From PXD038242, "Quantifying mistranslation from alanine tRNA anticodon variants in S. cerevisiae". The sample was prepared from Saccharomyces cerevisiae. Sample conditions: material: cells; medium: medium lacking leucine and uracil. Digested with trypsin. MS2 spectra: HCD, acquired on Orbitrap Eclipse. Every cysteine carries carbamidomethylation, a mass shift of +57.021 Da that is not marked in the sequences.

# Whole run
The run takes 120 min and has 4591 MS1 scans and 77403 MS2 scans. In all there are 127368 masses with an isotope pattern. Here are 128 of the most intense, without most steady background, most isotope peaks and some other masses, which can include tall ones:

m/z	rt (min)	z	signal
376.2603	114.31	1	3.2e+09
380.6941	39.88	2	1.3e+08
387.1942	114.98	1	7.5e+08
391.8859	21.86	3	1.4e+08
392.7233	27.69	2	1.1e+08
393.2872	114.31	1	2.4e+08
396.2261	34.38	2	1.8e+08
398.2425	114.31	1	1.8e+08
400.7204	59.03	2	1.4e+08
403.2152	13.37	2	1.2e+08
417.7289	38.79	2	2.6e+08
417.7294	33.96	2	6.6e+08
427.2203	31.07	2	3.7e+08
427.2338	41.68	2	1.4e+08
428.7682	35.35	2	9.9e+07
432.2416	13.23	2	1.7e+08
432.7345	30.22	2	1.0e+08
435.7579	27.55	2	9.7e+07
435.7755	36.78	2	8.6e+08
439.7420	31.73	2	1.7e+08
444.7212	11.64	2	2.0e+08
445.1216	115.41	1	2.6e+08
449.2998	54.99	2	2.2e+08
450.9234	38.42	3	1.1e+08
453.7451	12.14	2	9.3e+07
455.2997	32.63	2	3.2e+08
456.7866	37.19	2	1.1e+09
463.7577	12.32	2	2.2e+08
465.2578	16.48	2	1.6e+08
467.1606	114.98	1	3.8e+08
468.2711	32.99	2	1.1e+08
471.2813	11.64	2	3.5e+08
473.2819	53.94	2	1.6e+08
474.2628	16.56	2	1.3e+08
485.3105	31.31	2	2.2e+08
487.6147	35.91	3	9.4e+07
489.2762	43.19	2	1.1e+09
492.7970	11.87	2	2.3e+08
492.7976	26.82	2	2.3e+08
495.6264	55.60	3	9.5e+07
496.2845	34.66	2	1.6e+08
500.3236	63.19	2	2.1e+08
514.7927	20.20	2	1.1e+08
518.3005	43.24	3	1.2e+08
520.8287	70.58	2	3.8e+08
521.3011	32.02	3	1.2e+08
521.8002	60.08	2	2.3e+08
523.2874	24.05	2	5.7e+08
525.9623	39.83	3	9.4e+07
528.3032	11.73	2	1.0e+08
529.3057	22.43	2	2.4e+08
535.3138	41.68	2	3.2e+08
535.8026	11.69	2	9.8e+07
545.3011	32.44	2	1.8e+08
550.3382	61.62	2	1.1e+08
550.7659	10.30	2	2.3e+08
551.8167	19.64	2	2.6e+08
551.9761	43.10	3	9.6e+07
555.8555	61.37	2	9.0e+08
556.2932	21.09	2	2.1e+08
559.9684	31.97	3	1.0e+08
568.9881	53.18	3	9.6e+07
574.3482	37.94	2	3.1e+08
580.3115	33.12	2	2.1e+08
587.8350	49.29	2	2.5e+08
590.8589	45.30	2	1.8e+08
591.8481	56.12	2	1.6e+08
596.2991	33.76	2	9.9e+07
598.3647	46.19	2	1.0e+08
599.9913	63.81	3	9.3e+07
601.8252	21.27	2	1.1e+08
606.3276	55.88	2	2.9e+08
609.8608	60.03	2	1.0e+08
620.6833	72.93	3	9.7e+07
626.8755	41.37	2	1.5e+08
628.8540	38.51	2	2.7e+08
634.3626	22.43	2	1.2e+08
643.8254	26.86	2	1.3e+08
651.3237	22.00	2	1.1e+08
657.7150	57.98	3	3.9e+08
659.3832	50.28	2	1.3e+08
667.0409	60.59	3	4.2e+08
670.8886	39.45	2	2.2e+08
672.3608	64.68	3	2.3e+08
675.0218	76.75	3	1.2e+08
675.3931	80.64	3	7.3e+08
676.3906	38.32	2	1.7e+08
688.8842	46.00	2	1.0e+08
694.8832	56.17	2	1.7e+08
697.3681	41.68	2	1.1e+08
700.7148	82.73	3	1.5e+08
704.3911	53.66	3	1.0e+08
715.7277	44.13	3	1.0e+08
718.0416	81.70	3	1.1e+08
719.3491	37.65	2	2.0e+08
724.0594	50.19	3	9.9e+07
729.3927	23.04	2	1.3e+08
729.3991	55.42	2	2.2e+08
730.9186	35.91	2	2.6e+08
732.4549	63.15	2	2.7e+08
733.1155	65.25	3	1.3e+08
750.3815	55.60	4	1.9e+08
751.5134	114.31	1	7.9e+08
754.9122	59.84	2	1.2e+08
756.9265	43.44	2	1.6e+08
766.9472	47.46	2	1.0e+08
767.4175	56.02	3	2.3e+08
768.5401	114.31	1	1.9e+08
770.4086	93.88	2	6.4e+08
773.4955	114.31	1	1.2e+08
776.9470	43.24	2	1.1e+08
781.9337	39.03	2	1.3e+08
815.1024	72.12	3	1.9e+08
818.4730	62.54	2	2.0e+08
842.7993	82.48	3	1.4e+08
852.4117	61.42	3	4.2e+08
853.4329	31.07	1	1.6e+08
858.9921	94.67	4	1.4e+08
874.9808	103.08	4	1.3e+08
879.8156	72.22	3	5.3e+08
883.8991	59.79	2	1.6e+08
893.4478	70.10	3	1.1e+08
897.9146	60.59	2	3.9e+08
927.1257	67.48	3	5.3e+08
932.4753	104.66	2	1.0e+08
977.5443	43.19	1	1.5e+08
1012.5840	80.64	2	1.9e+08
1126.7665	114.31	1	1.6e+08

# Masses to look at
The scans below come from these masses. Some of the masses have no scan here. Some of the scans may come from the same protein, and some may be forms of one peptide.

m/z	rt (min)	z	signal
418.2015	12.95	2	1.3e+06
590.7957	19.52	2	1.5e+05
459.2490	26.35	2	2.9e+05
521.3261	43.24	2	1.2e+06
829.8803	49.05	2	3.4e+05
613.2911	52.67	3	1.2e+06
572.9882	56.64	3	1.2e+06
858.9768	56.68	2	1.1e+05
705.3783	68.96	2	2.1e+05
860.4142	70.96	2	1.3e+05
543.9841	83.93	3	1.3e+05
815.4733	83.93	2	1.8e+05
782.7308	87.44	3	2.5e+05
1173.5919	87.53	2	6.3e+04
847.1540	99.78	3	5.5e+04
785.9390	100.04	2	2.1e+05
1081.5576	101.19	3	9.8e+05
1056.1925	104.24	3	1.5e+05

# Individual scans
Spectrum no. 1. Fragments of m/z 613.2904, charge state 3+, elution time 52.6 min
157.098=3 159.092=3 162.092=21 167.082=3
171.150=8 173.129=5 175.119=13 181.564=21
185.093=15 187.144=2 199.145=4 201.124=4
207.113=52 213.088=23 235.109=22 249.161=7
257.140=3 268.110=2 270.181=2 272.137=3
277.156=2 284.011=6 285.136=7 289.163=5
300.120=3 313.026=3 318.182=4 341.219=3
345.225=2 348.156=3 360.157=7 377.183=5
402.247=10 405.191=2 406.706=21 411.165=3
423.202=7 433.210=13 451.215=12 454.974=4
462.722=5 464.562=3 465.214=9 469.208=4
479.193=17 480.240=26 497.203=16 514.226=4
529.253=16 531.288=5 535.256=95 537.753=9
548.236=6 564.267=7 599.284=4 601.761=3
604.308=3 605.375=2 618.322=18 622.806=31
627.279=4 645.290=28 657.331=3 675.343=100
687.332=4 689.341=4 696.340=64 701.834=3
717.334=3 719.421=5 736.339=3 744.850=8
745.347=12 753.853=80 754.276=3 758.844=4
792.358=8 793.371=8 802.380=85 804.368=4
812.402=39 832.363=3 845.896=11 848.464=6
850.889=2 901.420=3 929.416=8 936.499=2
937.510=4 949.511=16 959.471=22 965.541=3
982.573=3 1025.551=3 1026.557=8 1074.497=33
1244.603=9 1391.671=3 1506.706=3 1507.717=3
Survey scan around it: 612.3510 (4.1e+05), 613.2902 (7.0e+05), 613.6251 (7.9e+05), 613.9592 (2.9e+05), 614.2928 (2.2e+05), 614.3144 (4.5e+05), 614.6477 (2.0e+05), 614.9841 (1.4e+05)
Best candidate: FSPDFK(+42.01)DFHGSEINR (secure)
From: SAGA complex/transcription factor TFIID complex subunit TAF5 (TAF5, P38129)
Fragment assignments:
157.098: internal SP-CO
167.082: internal SP-H2O
175.119: y1
185.093: internal SP
207.113: a2
213.088: internal PD
235.109: b2
257.140: y4-H2O 2+
272.137: y2-NH3
285.136: internal FH
289.163: y2
300.120: internal SPD
318.182: internal FK(+42.01)
360.157: internal PDF
402.247: y3
406.706: y7 2+
411.165: internal HGSE
433.210: internal DFK(+42.01)
480.240: y8 2+
531.288: y4
535.256: y13 3+
537.753: y9 2+
548.236: internal DFK(+42.01)D
564.267: y14 3+
618.322: y5
622.806: y10 2+
645.290: b11-H2O 2+
657.331: y6-H2O
675.343: y6
687.332: y11-H2O 2+
696.340: y11 2+
744.850: y12-H2O 2+
745.347: y12-NH3 2+
753.853: y12 2+
792.358: internal PDFK(+42.01)DF
793.371: y13-H2O 2+
802.380: y13 2+
812.402: y7
845.896: y14 2+
959.471: y8
1074.497: y9
1244.603: y10
1391.671: y11
1506.706: y12
1507.717: y12 M+1

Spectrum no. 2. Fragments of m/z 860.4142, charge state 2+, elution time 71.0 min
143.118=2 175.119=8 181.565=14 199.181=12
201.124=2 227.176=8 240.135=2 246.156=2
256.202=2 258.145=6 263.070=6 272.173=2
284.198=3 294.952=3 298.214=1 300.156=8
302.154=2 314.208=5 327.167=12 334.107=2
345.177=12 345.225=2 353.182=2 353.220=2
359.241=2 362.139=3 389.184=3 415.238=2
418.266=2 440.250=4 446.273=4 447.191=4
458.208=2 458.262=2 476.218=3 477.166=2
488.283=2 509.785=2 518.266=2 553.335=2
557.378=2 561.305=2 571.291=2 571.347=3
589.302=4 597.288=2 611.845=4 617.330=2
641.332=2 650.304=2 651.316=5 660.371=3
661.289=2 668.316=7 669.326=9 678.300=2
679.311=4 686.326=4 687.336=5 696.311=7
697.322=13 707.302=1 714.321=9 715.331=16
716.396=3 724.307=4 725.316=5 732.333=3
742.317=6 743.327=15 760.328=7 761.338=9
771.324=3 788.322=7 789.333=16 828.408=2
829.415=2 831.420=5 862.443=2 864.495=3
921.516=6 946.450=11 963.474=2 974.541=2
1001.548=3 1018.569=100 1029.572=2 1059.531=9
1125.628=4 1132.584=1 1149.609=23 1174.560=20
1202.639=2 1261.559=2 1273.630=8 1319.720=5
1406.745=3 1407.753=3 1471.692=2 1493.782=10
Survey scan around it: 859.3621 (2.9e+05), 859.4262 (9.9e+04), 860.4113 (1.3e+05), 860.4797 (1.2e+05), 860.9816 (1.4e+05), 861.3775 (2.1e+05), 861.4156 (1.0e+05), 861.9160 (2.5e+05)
Best candidate: LADM(+15.99)VDIDDVEEALR (probable)
From: DNA replication licensing factor MCM7 (MCM7, P38132)
Fragment assignments:
175.119: y1
300.156: b3
359.241: y3
447.191: b4
488.283: y4
597.288: b6-CH4SO
617.330: y5
661.289: b6
716.396: y6
828.408: precursor-CH4SO 2+
831.420: y7
946.450: y8
1059.531: y9
1174.560: y10
1273.630: y11
1471.692: y13-CH4SO

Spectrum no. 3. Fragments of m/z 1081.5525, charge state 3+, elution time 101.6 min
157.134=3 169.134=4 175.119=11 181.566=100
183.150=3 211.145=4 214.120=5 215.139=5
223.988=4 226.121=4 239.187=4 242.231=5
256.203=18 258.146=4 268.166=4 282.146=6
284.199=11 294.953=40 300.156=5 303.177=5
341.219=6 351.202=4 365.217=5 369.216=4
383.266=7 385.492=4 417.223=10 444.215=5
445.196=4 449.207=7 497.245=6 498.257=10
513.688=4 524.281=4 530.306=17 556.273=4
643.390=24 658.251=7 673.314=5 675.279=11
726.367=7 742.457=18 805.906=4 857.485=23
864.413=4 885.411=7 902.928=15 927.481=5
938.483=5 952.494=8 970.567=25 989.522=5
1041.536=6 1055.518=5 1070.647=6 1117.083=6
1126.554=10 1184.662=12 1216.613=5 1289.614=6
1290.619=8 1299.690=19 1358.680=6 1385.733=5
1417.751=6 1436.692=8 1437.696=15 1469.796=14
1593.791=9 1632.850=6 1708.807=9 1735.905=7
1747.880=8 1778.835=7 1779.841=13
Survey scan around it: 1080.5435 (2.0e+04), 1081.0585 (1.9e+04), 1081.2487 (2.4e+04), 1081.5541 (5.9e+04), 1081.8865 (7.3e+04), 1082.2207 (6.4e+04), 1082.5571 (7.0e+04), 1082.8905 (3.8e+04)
Best candidate: AIDNNM(+15.99)PLPTK(+42.01)EIDYK(+42.01)DDVLDVILNQR (probable)
From: DNA replication licensing factor MCM7 (MCM7, P38132)
Fragment assignments:
157.134: a2
175.119: y1
282.146: b3-H2O
300.156: b3
303.177: y2
341.219: internal ILN
351.202: internal PTK(+42.01)-H2O
369.216: internal PTK(+42.01)
417.223: y3
498.257: internal PTK(+42.01)E
530.306: y4
643.390: y5
658.251: b6-NH3
675.279: b6
726.367: internal PTK(+42.01)EID
742.457: y6
857.485: y7
885.411: b8
970.567: y8
1184.662: y10
1299.690: y11
1469.796: y12
1632.850: y13
1747.880: y14

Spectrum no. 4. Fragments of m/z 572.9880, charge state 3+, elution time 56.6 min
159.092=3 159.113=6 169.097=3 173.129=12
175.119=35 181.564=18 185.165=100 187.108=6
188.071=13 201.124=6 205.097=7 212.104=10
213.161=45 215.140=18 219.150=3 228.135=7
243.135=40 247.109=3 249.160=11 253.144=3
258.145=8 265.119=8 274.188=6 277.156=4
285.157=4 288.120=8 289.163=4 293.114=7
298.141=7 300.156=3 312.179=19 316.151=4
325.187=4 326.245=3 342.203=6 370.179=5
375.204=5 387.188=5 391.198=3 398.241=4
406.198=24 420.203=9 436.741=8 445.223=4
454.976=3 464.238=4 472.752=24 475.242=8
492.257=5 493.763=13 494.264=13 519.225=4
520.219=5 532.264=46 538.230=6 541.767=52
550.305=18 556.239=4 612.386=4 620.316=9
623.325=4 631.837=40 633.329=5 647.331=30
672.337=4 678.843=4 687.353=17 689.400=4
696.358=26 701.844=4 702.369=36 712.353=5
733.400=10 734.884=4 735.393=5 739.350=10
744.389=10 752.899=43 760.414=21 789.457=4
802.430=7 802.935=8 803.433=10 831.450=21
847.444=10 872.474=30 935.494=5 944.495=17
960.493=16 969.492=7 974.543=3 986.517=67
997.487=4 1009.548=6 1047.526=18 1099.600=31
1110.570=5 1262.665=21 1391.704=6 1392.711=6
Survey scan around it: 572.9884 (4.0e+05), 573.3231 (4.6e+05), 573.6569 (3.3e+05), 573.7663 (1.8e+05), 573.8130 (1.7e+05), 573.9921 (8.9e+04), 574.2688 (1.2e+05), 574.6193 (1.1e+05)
Best candidate: IVLEYLNK(+42.01)K(+42.01)GYHR (probable)
From: SAGA complex/transcription factor TFIID complex subunit TAF5 (TAF5, P38129)
Fragment assignments:
175.119: y1
185.165: a2
213.161: b2
215.140: internal LE-CO
228.135: internal LN
243.135: internal LE
249.160: internal YL-CO
265.119: internal EY-CO
277.156: internal YL
285.157: internal NK(+42.01)
293.114: internal EY
312.179: y2
326.245: b3
342.203: internal VLE
391.198: internal YLN
398.241: internal LNK(+42.01)
406.198: internal LEY
436.741: y6 2+
475.242: y3
493.763: y7 2+
494.264: y7 2+ M+1
532.264: y4
550.305: y8 2+
623.325: y9-NH3 2+
631.837: y9 2+
687.353: y10-H2O 2+
696.358: y10 2+
702.369: y5
744.389: y11-NH3 2+
752.899: y11 2+
802.430: y12 2+
802.935: y12 2+ M+1
803.433: y12 2+ M+2
872.474: y6
969.492: y7-NH3
986.517: y7
1099.600: y8
1262.665: y9
1391.704: y10
1392.711: y10 M+1

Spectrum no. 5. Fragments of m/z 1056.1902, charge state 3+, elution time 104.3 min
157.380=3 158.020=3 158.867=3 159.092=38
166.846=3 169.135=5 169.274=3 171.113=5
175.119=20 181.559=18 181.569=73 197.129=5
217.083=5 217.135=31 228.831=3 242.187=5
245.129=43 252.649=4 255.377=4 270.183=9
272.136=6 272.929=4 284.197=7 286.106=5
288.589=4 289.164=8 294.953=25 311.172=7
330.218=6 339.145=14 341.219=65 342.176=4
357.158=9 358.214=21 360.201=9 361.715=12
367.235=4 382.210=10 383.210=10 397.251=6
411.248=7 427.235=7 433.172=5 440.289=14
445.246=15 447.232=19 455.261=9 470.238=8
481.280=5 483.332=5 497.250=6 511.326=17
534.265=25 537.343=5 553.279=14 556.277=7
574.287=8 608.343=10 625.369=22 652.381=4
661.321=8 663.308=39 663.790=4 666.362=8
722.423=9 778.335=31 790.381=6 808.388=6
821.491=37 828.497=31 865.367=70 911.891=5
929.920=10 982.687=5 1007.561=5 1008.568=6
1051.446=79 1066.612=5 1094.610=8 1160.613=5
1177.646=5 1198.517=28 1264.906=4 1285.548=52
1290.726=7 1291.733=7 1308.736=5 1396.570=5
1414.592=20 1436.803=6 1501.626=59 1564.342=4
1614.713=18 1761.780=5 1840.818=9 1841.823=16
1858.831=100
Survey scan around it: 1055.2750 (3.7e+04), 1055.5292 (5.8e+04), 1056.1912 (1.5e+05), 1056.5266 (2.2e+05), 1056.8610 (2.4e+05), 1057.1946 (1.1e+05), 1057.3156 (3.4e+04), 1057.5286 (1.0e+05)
Best candidate: GIK(+42.01)VANPVWSTIPFISESFWSDESSANR (probable)
From: Homocysteine S-methyltransferase 2 (SAM4, Q08985)
Fragment assignments:
159.092: Imm-W
169.135: internal PV-CO
171.113: b2
175.119: y1
197.129: internal PV
217.083: internal SE
217.135: internal PF-CO
242.187: internal K(+42.01)V-CO
245.129: internal PF
270.183: internal K(+42.01)V
272.136: y2-NH3
284.197: internal IK(+42.01)
289.164: y2
311.172: internal NPV
341.219: b3
358.214: internal IPF
360.201: y3
361.715: b7 2+
382.210: internal VANP
383.210: internal PVW
411.248: b8 2+
440.289: b4
445.246: internal PFIS
447.232: y4
455.261: internal K(+42.01)VAN
470.238: internal PVWS
483.332: a5
497.250: internal NPVW
511.326: b5
534.265: y5
574.287: internal PFISE
608.343: b6-NH3
625.369: b6
661.321: internal PFISES
663.308: y6
722.423: b7
778.335: y7
821.491: b8
865.367: y8
929.920: y16 2+
1007.561: b9
1008.568: b9 M+1
1051.446: y9
1066.612: a10
1094.610: b10
1177.646: b11-H2O
1198.517: y10
1285.548: y11
1290.726: b12-H2O
1291.733: b12-H2O M+1
1308.736: b12
1396.570: y12-H2O
1414.592: y12
1501.626: y13
1614.713: y14
1761.780: y15
1840.818: y16-H2O
1841.823: y16-H2O M+1
1858.831: y16

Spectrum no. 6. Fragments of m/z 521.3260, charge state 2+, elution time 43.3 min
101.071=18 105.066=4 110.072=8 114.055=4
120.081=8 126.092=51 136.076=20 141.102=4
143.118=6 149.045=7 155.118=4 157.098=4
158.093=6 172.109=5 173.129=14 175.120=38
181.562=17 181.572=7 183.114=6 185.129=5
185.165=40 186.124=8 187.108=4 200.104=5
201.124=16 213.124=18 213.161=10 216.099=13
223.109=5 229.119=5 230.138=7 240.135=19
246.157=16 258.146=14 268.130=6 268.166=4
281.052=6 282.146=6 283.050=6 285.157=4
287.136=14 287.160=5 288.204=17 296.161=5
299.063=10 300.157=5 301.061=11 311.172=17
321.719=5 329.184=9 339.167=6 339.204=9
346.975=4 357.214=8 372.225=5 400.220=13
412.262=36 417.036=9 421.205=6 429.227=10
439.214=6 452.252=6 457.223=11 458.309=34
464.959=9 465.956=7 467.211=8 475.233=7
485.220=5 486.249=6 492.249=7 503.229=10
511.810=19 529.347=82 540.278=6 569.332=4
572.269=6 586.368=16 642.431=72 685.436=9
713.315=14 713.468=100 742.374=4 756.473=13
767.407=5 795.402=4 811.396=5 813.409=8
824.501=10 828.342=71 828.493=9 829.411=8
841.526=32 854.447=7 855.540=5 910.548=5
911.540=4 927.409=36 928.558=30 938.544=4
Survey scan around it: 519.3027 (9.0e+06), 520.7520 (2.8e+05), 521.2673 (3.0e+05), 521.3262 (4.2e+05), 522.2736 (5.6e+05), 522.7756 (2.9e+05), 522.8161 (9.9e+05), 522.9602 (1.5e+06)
Best candidate: LSQALAK(+42.01)LR (secure)
From: DNA replication licensing factor MCM7 (MCM7, P38132)
Fragment assignments:
101.071: Imm-Q
126.092: Imm-K(ac)-NH3
143.118: Imm-K(ac)
158.093: y1-NH3
173.129: a2
175.120: y1
183.114: b2-H2O
201.124: b2
287.136: internal SQA
288.204: y2
311.172: b3-H2O
321.719: y5 2+
329.184: b3
372.225: a4
400.220: b4
458.309: y3
529.347: y4
642.431: y5
713.468: y6
824.501: y7-NH3
841.526: y7
910.548: y8-H2O
911.540: y8-NH3
928.558: y8

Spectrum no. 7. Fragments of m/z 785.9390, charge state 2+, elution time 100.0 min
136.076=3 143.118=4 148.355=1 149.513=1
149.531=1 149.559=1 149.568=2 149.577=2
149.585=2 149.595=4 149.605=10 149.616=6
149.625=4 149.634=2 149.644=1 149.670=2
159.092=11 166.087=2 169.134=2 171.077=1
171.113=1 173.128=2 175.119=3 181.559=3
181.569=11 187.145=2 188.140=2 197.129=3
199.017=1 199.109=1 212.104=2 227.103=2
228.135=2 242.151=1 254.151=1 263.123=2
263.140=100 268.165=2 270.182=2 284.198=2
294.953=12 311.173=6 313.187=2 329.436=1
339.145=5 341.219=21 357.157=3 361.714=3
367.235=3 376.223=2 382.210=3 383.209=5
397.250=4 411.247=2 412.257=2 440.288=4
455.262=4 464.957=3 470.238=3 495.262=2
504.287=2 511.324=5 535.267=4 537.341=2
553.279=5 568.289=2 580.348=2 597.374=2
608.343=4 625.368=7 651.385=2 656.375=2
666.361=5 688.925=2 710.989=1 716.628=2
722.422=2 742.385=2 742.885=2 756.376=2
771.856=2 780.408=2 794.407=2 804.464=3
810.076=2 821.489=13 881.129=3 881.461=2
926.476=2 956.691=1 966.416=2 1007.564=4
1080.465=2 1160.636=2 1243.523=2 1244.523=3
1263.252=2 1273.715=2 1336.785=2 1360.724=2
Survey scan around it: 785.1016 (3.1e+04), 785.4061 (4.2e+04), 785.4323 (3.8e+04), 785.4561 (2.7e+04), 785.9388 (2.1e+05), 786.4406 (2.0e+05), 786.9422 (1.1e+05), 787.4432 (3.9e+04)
Compared with scan 5, this peptide measures about 1595.69 Da lighter. Recurring here: that scan's b4, b5, b6, b7, b7 2+, b8, b8 2+ and b9. Moved by the same mass: scan 5's y16 to 263.140 (y2 here).
Best candidate: GIK(+42.01)VANPVWSTIPF (probable)
From: Homocysteine S-methyltransferase 2 (SAM4, Q08985)
Fragment assignments:
143.118: a2
159.092: Imm-W
166.087: y1
169.134: internal PV-CO
171.113: b2
197.129: internal PV
212.104: internal NP
263.140: y2
270.182: internal K(+42.01)V
284.198: internal IK(+42.01)
311.173: internal NPV
341.219: b3
361.714: b7 2+
376.223: y3
382.210: internal VANP
383.209: internal PVW
411.247: b8 2+
440.288: b4
455.262: internal K(+42.01)VAN
470.238: internal PVWS
504.287: b9 2+
511.324: b5
597.374: a6
608.343: b6-NH3
625.368: b6
722.422: b7
804.464: b8-NH3
821.489: b8
1007.564: b9

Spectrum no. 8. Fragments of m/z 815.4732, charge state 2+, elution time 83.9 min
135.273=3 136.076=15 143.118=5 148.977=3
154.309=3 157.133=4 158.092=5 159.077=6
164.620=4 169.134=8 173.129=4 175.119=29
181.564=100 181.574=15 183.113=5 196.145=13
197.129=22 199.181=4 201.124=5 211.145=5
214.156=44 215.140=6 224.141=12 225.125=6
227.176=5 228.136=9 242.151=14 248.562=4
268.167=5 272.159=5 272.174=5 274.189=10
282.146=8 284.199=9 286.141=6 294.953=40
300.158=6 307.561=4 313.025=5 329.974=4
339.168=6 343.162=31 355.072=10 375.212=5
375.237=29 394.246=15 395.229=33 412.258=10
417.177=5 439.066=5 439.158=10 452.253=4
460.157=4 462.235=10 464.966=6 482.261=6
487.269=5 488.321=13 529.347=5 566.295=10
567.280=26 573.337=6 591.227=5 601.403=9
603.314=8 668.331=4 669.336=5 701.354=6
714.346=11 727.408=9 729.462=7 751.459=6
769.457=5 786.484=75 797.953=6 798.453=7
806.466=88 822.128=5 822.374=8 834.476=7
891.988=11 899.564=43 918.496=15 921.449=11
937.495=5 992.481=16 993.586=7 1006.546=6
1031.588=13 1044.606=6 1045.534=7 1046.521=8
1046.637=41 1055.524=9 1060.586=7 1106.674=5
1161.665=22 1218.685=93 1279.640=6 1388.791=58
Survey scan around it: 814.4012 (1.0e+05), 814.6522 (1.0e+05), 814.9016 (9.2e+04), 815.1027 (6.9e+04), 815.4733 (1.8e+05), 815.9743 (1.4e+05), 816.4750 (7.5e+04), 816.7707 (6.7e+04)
Best candidate: QIK(+42.01)GDFLGQLITVR (secure)
From: DNA replication licensing factor MCM7 (MCM7, P38132)
Fragment assignments:
143.118: Imm-K(ac)
158.092: y1-NH3
173.129: internal TV-CO
175.119: y1
183.113: internal TV-H2O
197.129: internal IT-H2O
199.181: internal LI-CO
201.124: internal TV
214.156: a2
215.140: internal IT
224.141: b2-H2O
225.125: b2-NH3
227.176: internal LI
228.136: internal K(+42.01)G
242.151: b2
274.189: y2
284.199: internal IK(+42.01)
343.162: internal K(+42.01)GD
375.237: y3
394.246: b3-H2O
395.229: b3-NH3
412.258: b3
452.253: b4-NH3
488.321: y4
566.295: b5-H2O
567.280: b5-NH3
601.403: y5
714.346: b6-NH3
729.462: y6
769.457: y7-NH3
786.484: y7
806.466: precursor-H2O 2+
899.564: y8
1046.637: y9
1161.665: y10
1218.685: y11
1388.791: y12

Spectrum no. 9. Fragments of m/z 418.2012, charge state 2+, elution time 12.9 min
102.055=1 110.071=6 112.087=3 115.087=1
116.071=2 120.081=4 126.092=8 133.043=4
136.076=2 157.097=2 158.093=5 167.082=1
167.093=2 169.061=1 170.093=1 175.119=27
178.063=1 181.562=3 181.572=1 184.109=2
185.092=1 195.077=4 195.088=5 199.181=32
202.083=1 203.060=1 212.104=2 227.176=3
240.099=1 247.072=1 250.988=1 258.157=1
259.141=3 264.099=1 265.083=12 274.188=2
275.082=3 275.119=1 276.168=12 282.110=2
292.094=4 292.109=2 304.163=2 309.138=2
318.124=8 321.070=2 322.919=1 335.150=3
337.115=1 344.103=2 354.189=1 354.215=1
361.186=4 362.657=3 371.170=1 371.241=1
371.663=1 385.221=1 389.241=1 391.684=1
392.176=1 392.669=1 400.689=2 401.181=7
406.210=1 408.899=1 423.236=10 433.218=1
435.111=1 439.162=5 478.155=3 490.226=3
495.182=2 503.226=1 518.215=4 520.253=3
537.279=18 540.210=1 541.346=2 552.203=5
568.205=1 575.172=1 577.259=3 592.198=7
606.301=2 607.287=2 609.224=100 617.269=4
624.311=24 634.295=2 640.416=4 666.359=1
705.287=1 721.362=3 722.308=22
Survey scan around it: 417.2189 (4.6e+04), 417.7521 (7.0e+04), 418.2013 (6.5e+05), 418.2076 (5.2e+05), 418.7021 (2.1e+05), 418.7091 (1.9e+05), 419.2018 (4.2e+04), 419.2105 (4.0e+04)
Best candidate: IIGGCCR (secure)
From: Homocysteine S-methyltransferase 2 (SAM4, Q08985) (or a close relative)
Fragment assignments:
112.087: Imm-R-NH3
133.043: Imm-C(cam)
158.093: y1-NH3
175.119: y1
199.181: a2
227.176: b2
275.082: internal GGC
318.124: y2-NH3
321.070: internal CC
335.150: y2
435.111: internal GGCC
478.155: y3-NH3
495.182: y3
552.203: y4
592.198: y5-NH3
609.224: y5
705.287: y6-NH3
722.308: y6
Likely interfering peptide: NPSNFTR (2+, m/z 418.21): b2 212.104, y2 276.168, y3 423.236, y4 537.279, y5 624.311, y6 721.362

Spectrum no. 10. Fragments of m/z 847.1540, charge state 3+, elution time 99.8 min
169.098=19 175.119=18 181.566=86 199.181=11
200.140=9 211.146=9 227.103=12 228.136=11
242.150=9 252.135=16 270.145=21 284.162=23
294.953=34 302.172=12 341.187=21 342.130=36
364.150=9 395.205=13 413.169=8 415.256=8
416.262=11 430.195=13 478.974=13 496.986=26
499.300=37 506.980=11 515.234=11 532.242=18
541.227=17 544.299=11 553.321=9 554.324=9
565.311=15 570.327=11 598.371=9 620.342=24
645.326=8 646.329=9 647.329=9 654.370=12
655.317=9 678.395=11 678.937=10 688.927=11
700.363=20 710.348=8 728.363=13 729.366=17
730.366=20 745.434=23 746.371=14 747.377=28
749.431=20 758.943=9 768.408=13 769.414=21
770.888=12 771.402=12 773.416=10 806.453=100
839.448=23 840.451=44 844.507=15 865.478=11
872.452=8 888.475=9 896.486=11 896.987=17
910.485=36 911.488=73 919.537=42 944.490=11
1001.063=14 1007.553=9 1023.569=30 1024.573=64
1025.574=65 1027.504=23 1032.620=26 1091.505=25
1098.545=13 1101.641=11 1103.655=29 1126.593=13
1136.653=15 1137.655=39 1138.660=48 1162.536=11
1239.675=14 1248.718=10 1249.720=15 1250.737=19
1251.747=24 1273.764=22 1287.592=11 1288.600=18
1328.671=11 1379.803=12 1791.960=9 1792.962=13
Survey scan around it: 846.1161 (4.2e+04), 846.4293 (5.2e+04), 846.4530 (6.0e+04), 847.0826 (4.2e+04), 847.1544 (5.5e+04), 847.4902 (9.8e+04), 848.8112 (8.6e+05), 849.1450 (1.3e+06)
Best candidate: NLTQLIINNPK(+42.01)FSK(+42.01)VFVPNLR (probable)
From: Ribonuclease P protein component, mitochondrial (RPM2, Q02773)
Fragment assignments:
175.119: y1
200.140: a2
228.136: b2
499.300: y4
570.327: b5
598.371: y5
745.434: y6
749.431: y12-H2O 2+
806.453: y13-H2O 2+
844.507: y7
1007.553: b9-NH3
1024.573: b9
1025.574: b9 M+1
1101.641: y9
1248.718: y10
1249.720: y10 M+1

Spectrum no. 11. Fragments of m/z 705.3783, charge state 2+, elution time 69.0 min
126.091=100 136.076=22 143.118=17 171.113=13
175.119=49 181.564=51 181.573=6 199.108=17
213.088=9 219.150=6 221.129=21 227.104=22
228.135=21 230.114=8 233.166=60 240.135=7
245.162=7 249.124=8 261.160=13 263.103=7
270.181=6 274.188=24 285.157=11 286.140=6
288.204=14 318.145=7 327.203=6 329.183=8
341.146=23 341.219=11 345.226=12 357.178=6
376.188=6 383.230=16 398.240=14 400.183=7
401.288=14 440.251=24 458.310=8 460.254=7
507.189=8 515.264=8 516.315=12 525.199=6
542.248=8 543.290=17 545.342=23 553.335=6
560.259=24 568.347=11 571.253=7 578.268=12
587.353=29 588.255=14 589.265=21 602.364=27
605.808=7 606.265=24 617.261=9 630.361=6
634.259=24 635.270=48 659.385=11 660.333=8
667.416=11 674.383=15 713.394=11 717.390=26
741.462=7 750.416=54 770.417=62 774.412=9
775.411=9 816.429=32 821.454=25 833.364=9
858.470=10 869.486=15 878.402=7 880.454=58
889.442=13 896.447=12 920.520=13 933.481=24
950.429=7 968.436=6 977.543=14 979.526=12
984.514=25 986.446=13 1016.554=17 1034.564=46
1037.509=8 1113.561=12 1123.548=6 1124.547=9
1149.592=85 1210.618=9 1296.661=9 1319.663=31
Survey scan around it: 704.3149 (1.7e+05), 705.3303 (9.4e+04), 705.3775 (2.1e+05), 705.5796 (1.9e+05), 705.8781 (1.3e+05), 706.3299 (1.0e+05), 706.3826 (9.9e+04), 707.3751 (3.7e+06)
Best candidate: LFDGGK(+42.01)YADILR (secure)
From: Ribonuclease P protein component, mitochondrial (RPM2, Q02773)
Fragment assignments:
126.091: Imm-K(ac)-NH3
136.076: Imm-Y
143.118: Imm-K(ac)
175.119: y1
233.166: a2
261.160: b2
285.157: internal GGK(+42.01)
288.204: y2
376.188: b3
400.183: internal DGGK(+42.01)
401.288: y3
516.315: y4
587.353: y5
660.333: b6
750.416: y6
920.520: y7
977.543: y8
1016.554: y9-H2O
1034.564: y9
1149.592: y10
1296.661: y11

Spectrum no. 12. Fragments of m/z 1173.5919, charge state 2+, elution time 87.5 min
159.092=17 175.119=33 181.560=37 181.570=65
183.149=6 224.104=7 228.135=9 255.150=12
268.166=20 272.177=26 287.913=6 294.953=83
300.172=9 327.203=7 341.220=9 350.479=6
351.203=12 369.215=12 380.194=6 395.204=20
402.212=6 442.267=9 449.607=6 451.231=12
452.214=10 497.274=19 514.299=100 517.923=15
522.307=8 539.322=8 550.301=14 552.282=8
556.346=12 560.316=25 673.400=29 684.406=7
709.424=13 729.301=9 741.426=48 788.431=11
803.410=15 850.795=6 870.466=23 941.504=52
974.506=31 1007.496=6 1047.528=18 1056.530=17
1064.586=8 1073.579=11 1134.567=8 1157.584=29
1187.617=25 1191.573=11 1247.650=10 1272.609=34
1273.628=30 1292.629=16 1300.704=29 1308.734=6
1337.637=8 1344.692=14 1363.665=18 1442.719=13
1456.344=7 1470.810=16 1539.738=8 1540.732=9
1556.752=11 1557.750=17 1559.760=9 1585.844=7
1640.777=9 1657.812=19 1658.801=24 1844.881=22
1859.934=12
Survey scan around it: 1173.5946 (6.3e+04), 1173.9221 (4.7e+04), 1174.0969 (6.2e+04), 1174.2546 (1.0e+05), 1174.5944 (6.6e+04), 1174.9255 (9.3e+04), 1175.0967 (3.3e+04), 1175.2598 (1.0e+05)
Best candidate: WLSTGSEDGIINVWDIGTGK(+42.01)R (secure)
From: SAGA complex/transcription factor TFIID complex subunit TAF5 (TAF5, P38129)
Fragment assignments:
159.092: Imm-W
175.119: y1
272.177: a2
300.172: b2
327.203: internal INV
341.220: internal IIN
560.316: y5
673.400: y6
788.431: y7
974.506: y8
1073.579: y9
1187.617: y10
1300.704: y11
1470.810: y13
1540.732: b14-H2O
1585.844: y14

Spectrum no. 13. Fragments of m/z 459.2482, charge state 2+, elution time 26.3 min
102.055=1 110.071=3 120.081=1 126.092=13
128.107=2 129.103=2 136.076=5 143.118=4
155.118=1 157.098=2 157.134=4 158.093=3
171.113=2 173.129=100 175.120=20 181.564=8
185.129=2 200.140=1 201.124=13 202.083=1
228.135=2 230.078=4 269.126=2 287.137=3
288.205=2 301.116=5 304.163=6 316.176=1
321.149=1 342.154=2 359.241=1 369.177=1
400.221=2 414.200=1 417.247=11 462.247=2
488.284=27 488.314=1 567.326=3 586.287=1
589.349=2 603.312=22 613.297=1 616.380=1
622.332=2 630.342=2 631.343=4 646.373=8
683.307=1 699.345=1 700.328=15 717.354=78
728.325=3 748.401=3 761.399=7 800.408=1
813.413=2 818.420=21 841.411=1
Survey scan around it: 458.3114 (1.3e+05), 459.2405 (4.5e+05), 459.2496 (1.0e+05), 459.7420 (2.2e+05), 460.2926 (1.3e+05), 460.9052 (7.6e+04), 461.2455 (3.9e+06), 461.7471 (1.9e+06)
Best candidate: VGDGMK(+42.01)IR (probable)
From: DNA replication licensing factor MCM7 (MCM7, P38132)
Fragment assignments:
126.092: Imm-K(ac)-NH3
129.103: a2
143.118: Imm-K(ac)
157.098: b2
158.093: y1-NH3
175.120: y1
288.205: y2
589.349: y4
646.373: y5
761.399: y6
800.408: y7-H2O
818.420: y7

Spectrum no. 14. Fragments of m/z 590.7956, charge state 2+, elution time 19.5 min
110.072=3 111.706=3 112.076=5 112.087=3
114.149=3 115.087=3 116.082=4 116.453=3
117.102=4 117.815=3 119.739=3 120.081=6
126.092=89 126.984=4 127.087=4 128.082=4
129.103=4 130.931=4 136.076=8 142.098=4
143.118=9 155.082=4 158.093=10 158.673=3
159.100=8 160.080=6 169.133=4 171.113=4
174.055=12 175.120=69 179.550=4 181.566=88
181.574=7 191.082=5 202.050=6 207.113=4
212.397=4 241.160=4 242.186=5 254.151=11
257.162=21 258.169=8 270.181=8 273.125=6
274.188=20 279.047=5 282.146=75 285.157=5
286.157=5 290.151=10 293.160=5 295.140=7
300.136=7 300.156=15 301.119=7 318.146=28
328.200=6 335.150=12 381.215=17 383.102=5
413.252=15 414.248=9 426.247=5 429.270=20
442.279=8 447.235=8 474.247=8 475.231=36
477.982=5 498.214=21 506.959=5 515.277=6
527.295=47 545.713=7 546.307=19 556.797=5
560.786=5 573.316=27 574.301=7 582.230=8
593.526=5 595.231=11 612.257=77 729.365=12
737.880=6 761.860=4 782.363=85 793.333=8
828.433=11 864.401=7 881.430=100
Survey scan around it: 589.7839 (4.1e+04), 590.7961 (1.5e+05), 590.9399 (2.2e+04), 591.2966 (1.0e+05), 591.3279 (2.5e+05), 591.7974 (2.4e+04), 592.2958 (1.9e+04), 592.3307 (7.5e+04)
Best candidate: EK(+42.01)VK(+42.01)NYCR (probable)
From: Ribonuclease P protein component, mitochondrial (RPM2, Q02773)
Fragment assignments:
112.087: Imm-R-NH3
126.092: Imm-K(ac)-NH3
136.076: Imm-Y
143.118: Imm-K(ac)
158.093: y1-NH3
175.120: y1
242.186: internal K(+42.01)V-CO
257.162: internal K(+42.01)N-CO
270.181: internal K(+42.01)V
282.146: b2-H2O
285.157: internal K(+42.01)N
300.156: b2
335.150: y2
381.215: b3-H2O
498.214: y3
595.231: y4-NH3
612.257: y4
782.363: y5
828.433: b6-H2O
864.401: y6-NH3
881.430: y6

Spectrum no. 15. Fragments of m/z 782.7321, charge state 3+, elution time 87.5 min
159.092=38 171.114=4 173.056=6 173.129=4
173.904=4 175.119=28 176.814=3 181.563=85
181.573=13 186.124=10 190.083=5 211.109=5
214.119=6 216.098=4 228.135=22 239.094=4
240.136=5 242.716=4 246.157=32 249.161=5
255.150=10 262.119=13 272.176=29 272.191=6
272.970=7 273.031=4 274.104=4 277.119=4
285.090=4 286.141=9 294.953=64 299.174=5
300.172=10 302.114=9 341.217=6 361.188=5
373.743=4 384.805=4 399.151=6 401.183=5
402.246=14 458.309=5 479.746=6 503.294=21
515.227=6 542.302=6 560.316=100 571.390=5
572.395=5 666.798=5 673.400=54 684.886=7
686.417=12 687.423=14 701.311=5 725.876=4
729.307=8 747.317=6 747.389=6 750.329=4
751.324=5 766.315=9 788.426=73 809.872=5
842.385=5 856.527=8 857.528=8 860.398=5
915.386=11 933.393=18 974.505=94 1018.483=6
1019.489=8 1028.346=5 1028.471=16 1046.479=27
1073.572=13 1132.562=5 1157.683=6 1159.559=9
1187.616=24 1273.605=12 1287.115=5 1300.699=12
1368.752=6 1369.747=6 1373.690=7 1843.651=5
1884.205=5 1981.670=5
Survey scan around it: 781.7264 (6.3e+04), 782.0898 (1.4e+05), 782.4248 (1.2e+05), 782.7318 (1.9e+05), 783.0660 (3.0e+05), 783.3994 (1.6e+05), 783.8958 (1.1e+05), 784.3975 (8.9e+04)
The same neutral mass as scan 12, in a different charge state and at about the same time. The peaks in common include that scan's y1, y5, y6, y7, y8, y9, y10 and y11.
Best candidate: WLSTGSEDGIINVWDIGTGK(+42.01)R (secure)
From: SAGA complex/transcription factor TFIID complex subunit TAF5 (TAF5, P38129)
Fragment assignments:
159.092: Imm-W
171.114: internal GI
173.056: internal DG
175.119: y1
186.124: internal NV-CO
214.119: internal NV
216.098: internal GTG
228.135: internal IN
272.176: a2
274.104: internal GSE
286.141: internal DGI
300.172: b2
302.114: internal WD
341.217: internal IIN
401.183: internal VWD
402.246: y3
503.294: y4
515.227: internal NVWD
542.302: y5-H2O
560.316: y5
673.400: y6
788.426: y7
915.386: b9-H2O
933.393: b9
974.505: y8
1018.483: a10
1028.471: b10-H2O
1046.479: b10
1073.572: y9
1159.559: b11
1187.616: y10
1273.605: b12
1300.699: y11

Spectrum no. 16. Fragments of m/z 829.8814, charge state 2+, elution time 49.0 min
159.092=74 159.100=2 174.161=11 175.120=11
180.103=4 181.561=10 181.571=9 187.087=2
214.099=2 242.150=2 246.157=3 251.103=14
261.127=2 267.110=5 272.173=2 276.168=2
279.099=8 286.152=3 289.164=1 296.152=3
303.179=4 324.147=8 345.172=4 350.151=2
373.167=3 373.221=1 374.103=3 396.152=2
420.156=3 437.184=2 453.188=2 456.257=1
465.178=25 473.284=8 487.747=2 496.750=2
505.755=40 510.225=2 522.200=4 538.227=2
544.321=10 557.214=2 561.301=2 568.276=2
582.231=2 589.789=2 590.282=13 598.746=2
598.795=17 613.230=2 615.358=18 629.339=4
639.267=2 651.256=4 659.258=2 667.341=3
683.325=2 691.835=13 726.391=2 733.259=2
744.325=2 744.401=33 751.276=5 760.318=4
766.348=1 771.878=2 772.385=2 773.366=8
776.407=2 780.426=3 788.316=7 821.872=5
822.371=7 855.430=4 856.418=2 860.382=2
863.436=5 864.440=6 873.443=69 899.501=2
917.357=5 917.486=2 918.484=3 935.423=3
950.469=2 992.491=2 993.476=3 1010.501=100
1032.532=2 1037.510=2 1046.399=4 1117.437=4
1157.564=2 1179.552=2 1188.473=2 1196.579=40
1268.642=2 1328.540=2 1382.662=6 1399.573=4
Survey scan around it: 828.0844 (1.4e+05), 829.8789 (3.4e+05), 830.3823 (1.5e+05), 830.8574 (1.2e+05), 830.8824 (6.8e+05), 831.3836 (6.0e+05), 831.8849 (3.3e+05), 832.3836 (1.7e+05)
Best candidate: EM(+15.99)DSK(+42.01)FSFGQATPR (favoured)
From: DNA replication licensing factor MCM7 (MCM7, P38132), if the peptide is right
Fragment assignments:
175.120: y1
272.173: y2
373.221: y3
374.103: b3-H2O
496.750: y9-H2O 2+
505.755: y9 2+
629.339: y6
683.325: y12-NH3 2+
691.835: y12 2+
776.407: y7
863.436: y8
992.491: y9-H2O
993.476: y9-NH3
1010.501: y9
1382.662: y12

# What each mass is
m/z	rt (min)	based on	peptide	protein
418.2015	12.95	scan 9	IIGGCCR	SAM4 (or a close relative)
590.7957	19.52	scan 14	EK(+42.01)VK(+42.01)NYCR	RPM2
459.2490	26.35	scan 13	VGDGMK(+42.01)IR	MCM7
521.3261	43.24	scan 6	LSQALAK(+42.01)LR	MCM7
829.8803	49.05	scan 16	EM(+15.99)DSK(+42.01)FSFGQATPR (uncertain)	MCM7, if the peptide is right
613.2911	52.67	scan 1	FSPDFK(+42.01)DFHGSEINR	TAF5
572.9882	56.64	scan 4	IVLEYLNK(+42.01)K(+42.01)GYHR	TAF5
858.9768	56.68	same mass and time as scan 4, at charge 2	IVLEYLNK(+42.01)K(+42.01)GYHR	TAF5
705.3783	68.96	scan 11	LFDGGK(+42.01)YADILR	RPM2
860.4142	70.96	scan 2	LADM(+15.99)VDIDDVEEALR	MCM7
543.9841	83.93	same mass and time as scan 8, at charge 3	QIK(+42.01)GDFLGQLITVR	MCM7
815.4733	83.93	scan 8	QIK(+42.01)GDFLGQLITVR	MCM7
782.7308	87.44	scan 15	WLSTGSEDGIINVWDIGTGK(+42.01)R	TAF5
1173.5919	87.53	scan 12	WLSTGSEDGIINVWDIGTGK(+42.01)R	TAF5
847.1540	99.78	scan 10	NLTQLIINNPK(+42.01)FSK(+42.01)VFVPNLR	RPM2
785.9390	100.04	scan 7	GIK(+42.01)VANPVWSTIPF	SAM4
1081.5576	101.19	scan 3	AIDNNM(+15.99)PLPTK(+42.01)EIDYK(+42.01)DDVLDVILNQR	MCM7
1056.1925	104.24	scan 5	GIK(+42.01)VANPVWSTIPFISESFWSDESSANR	SAM4

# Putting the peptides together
- Scans 1, 4, 12 and 15: 3 peptides of SAGA complex/transcription factor TFIID complex subunit TAF5 (TAF5, P38129). These scans cover residues 63-75, 204-218 and 665-685 of its 798 residues.
- Scans 2, 3, 6, 8 and 13: 5 peptides of DNA replication licensing factor MCM7 (MCM7, P38132). These scans cover residues 120-146, 229-242, 444-451 and 695-718 of its 845 residues. Scan 16 may belong here too.
- Scans 5, 7 and 9: 3 peptides of Homocysteine S-methyltransferase 2 (SAM4, Q08985). These scans cover residues 32-59 and 302-308 of its 325 residues. 1 of the peptides could also come from a close relative.
- Scans 10, 11 and 14: 3 peptides of Ribonuclease P protein component, mitochondrial (RPM2, Q02773). These scans cover residues 836-856, 903-914 and 1092-1099 of its 1202 residues.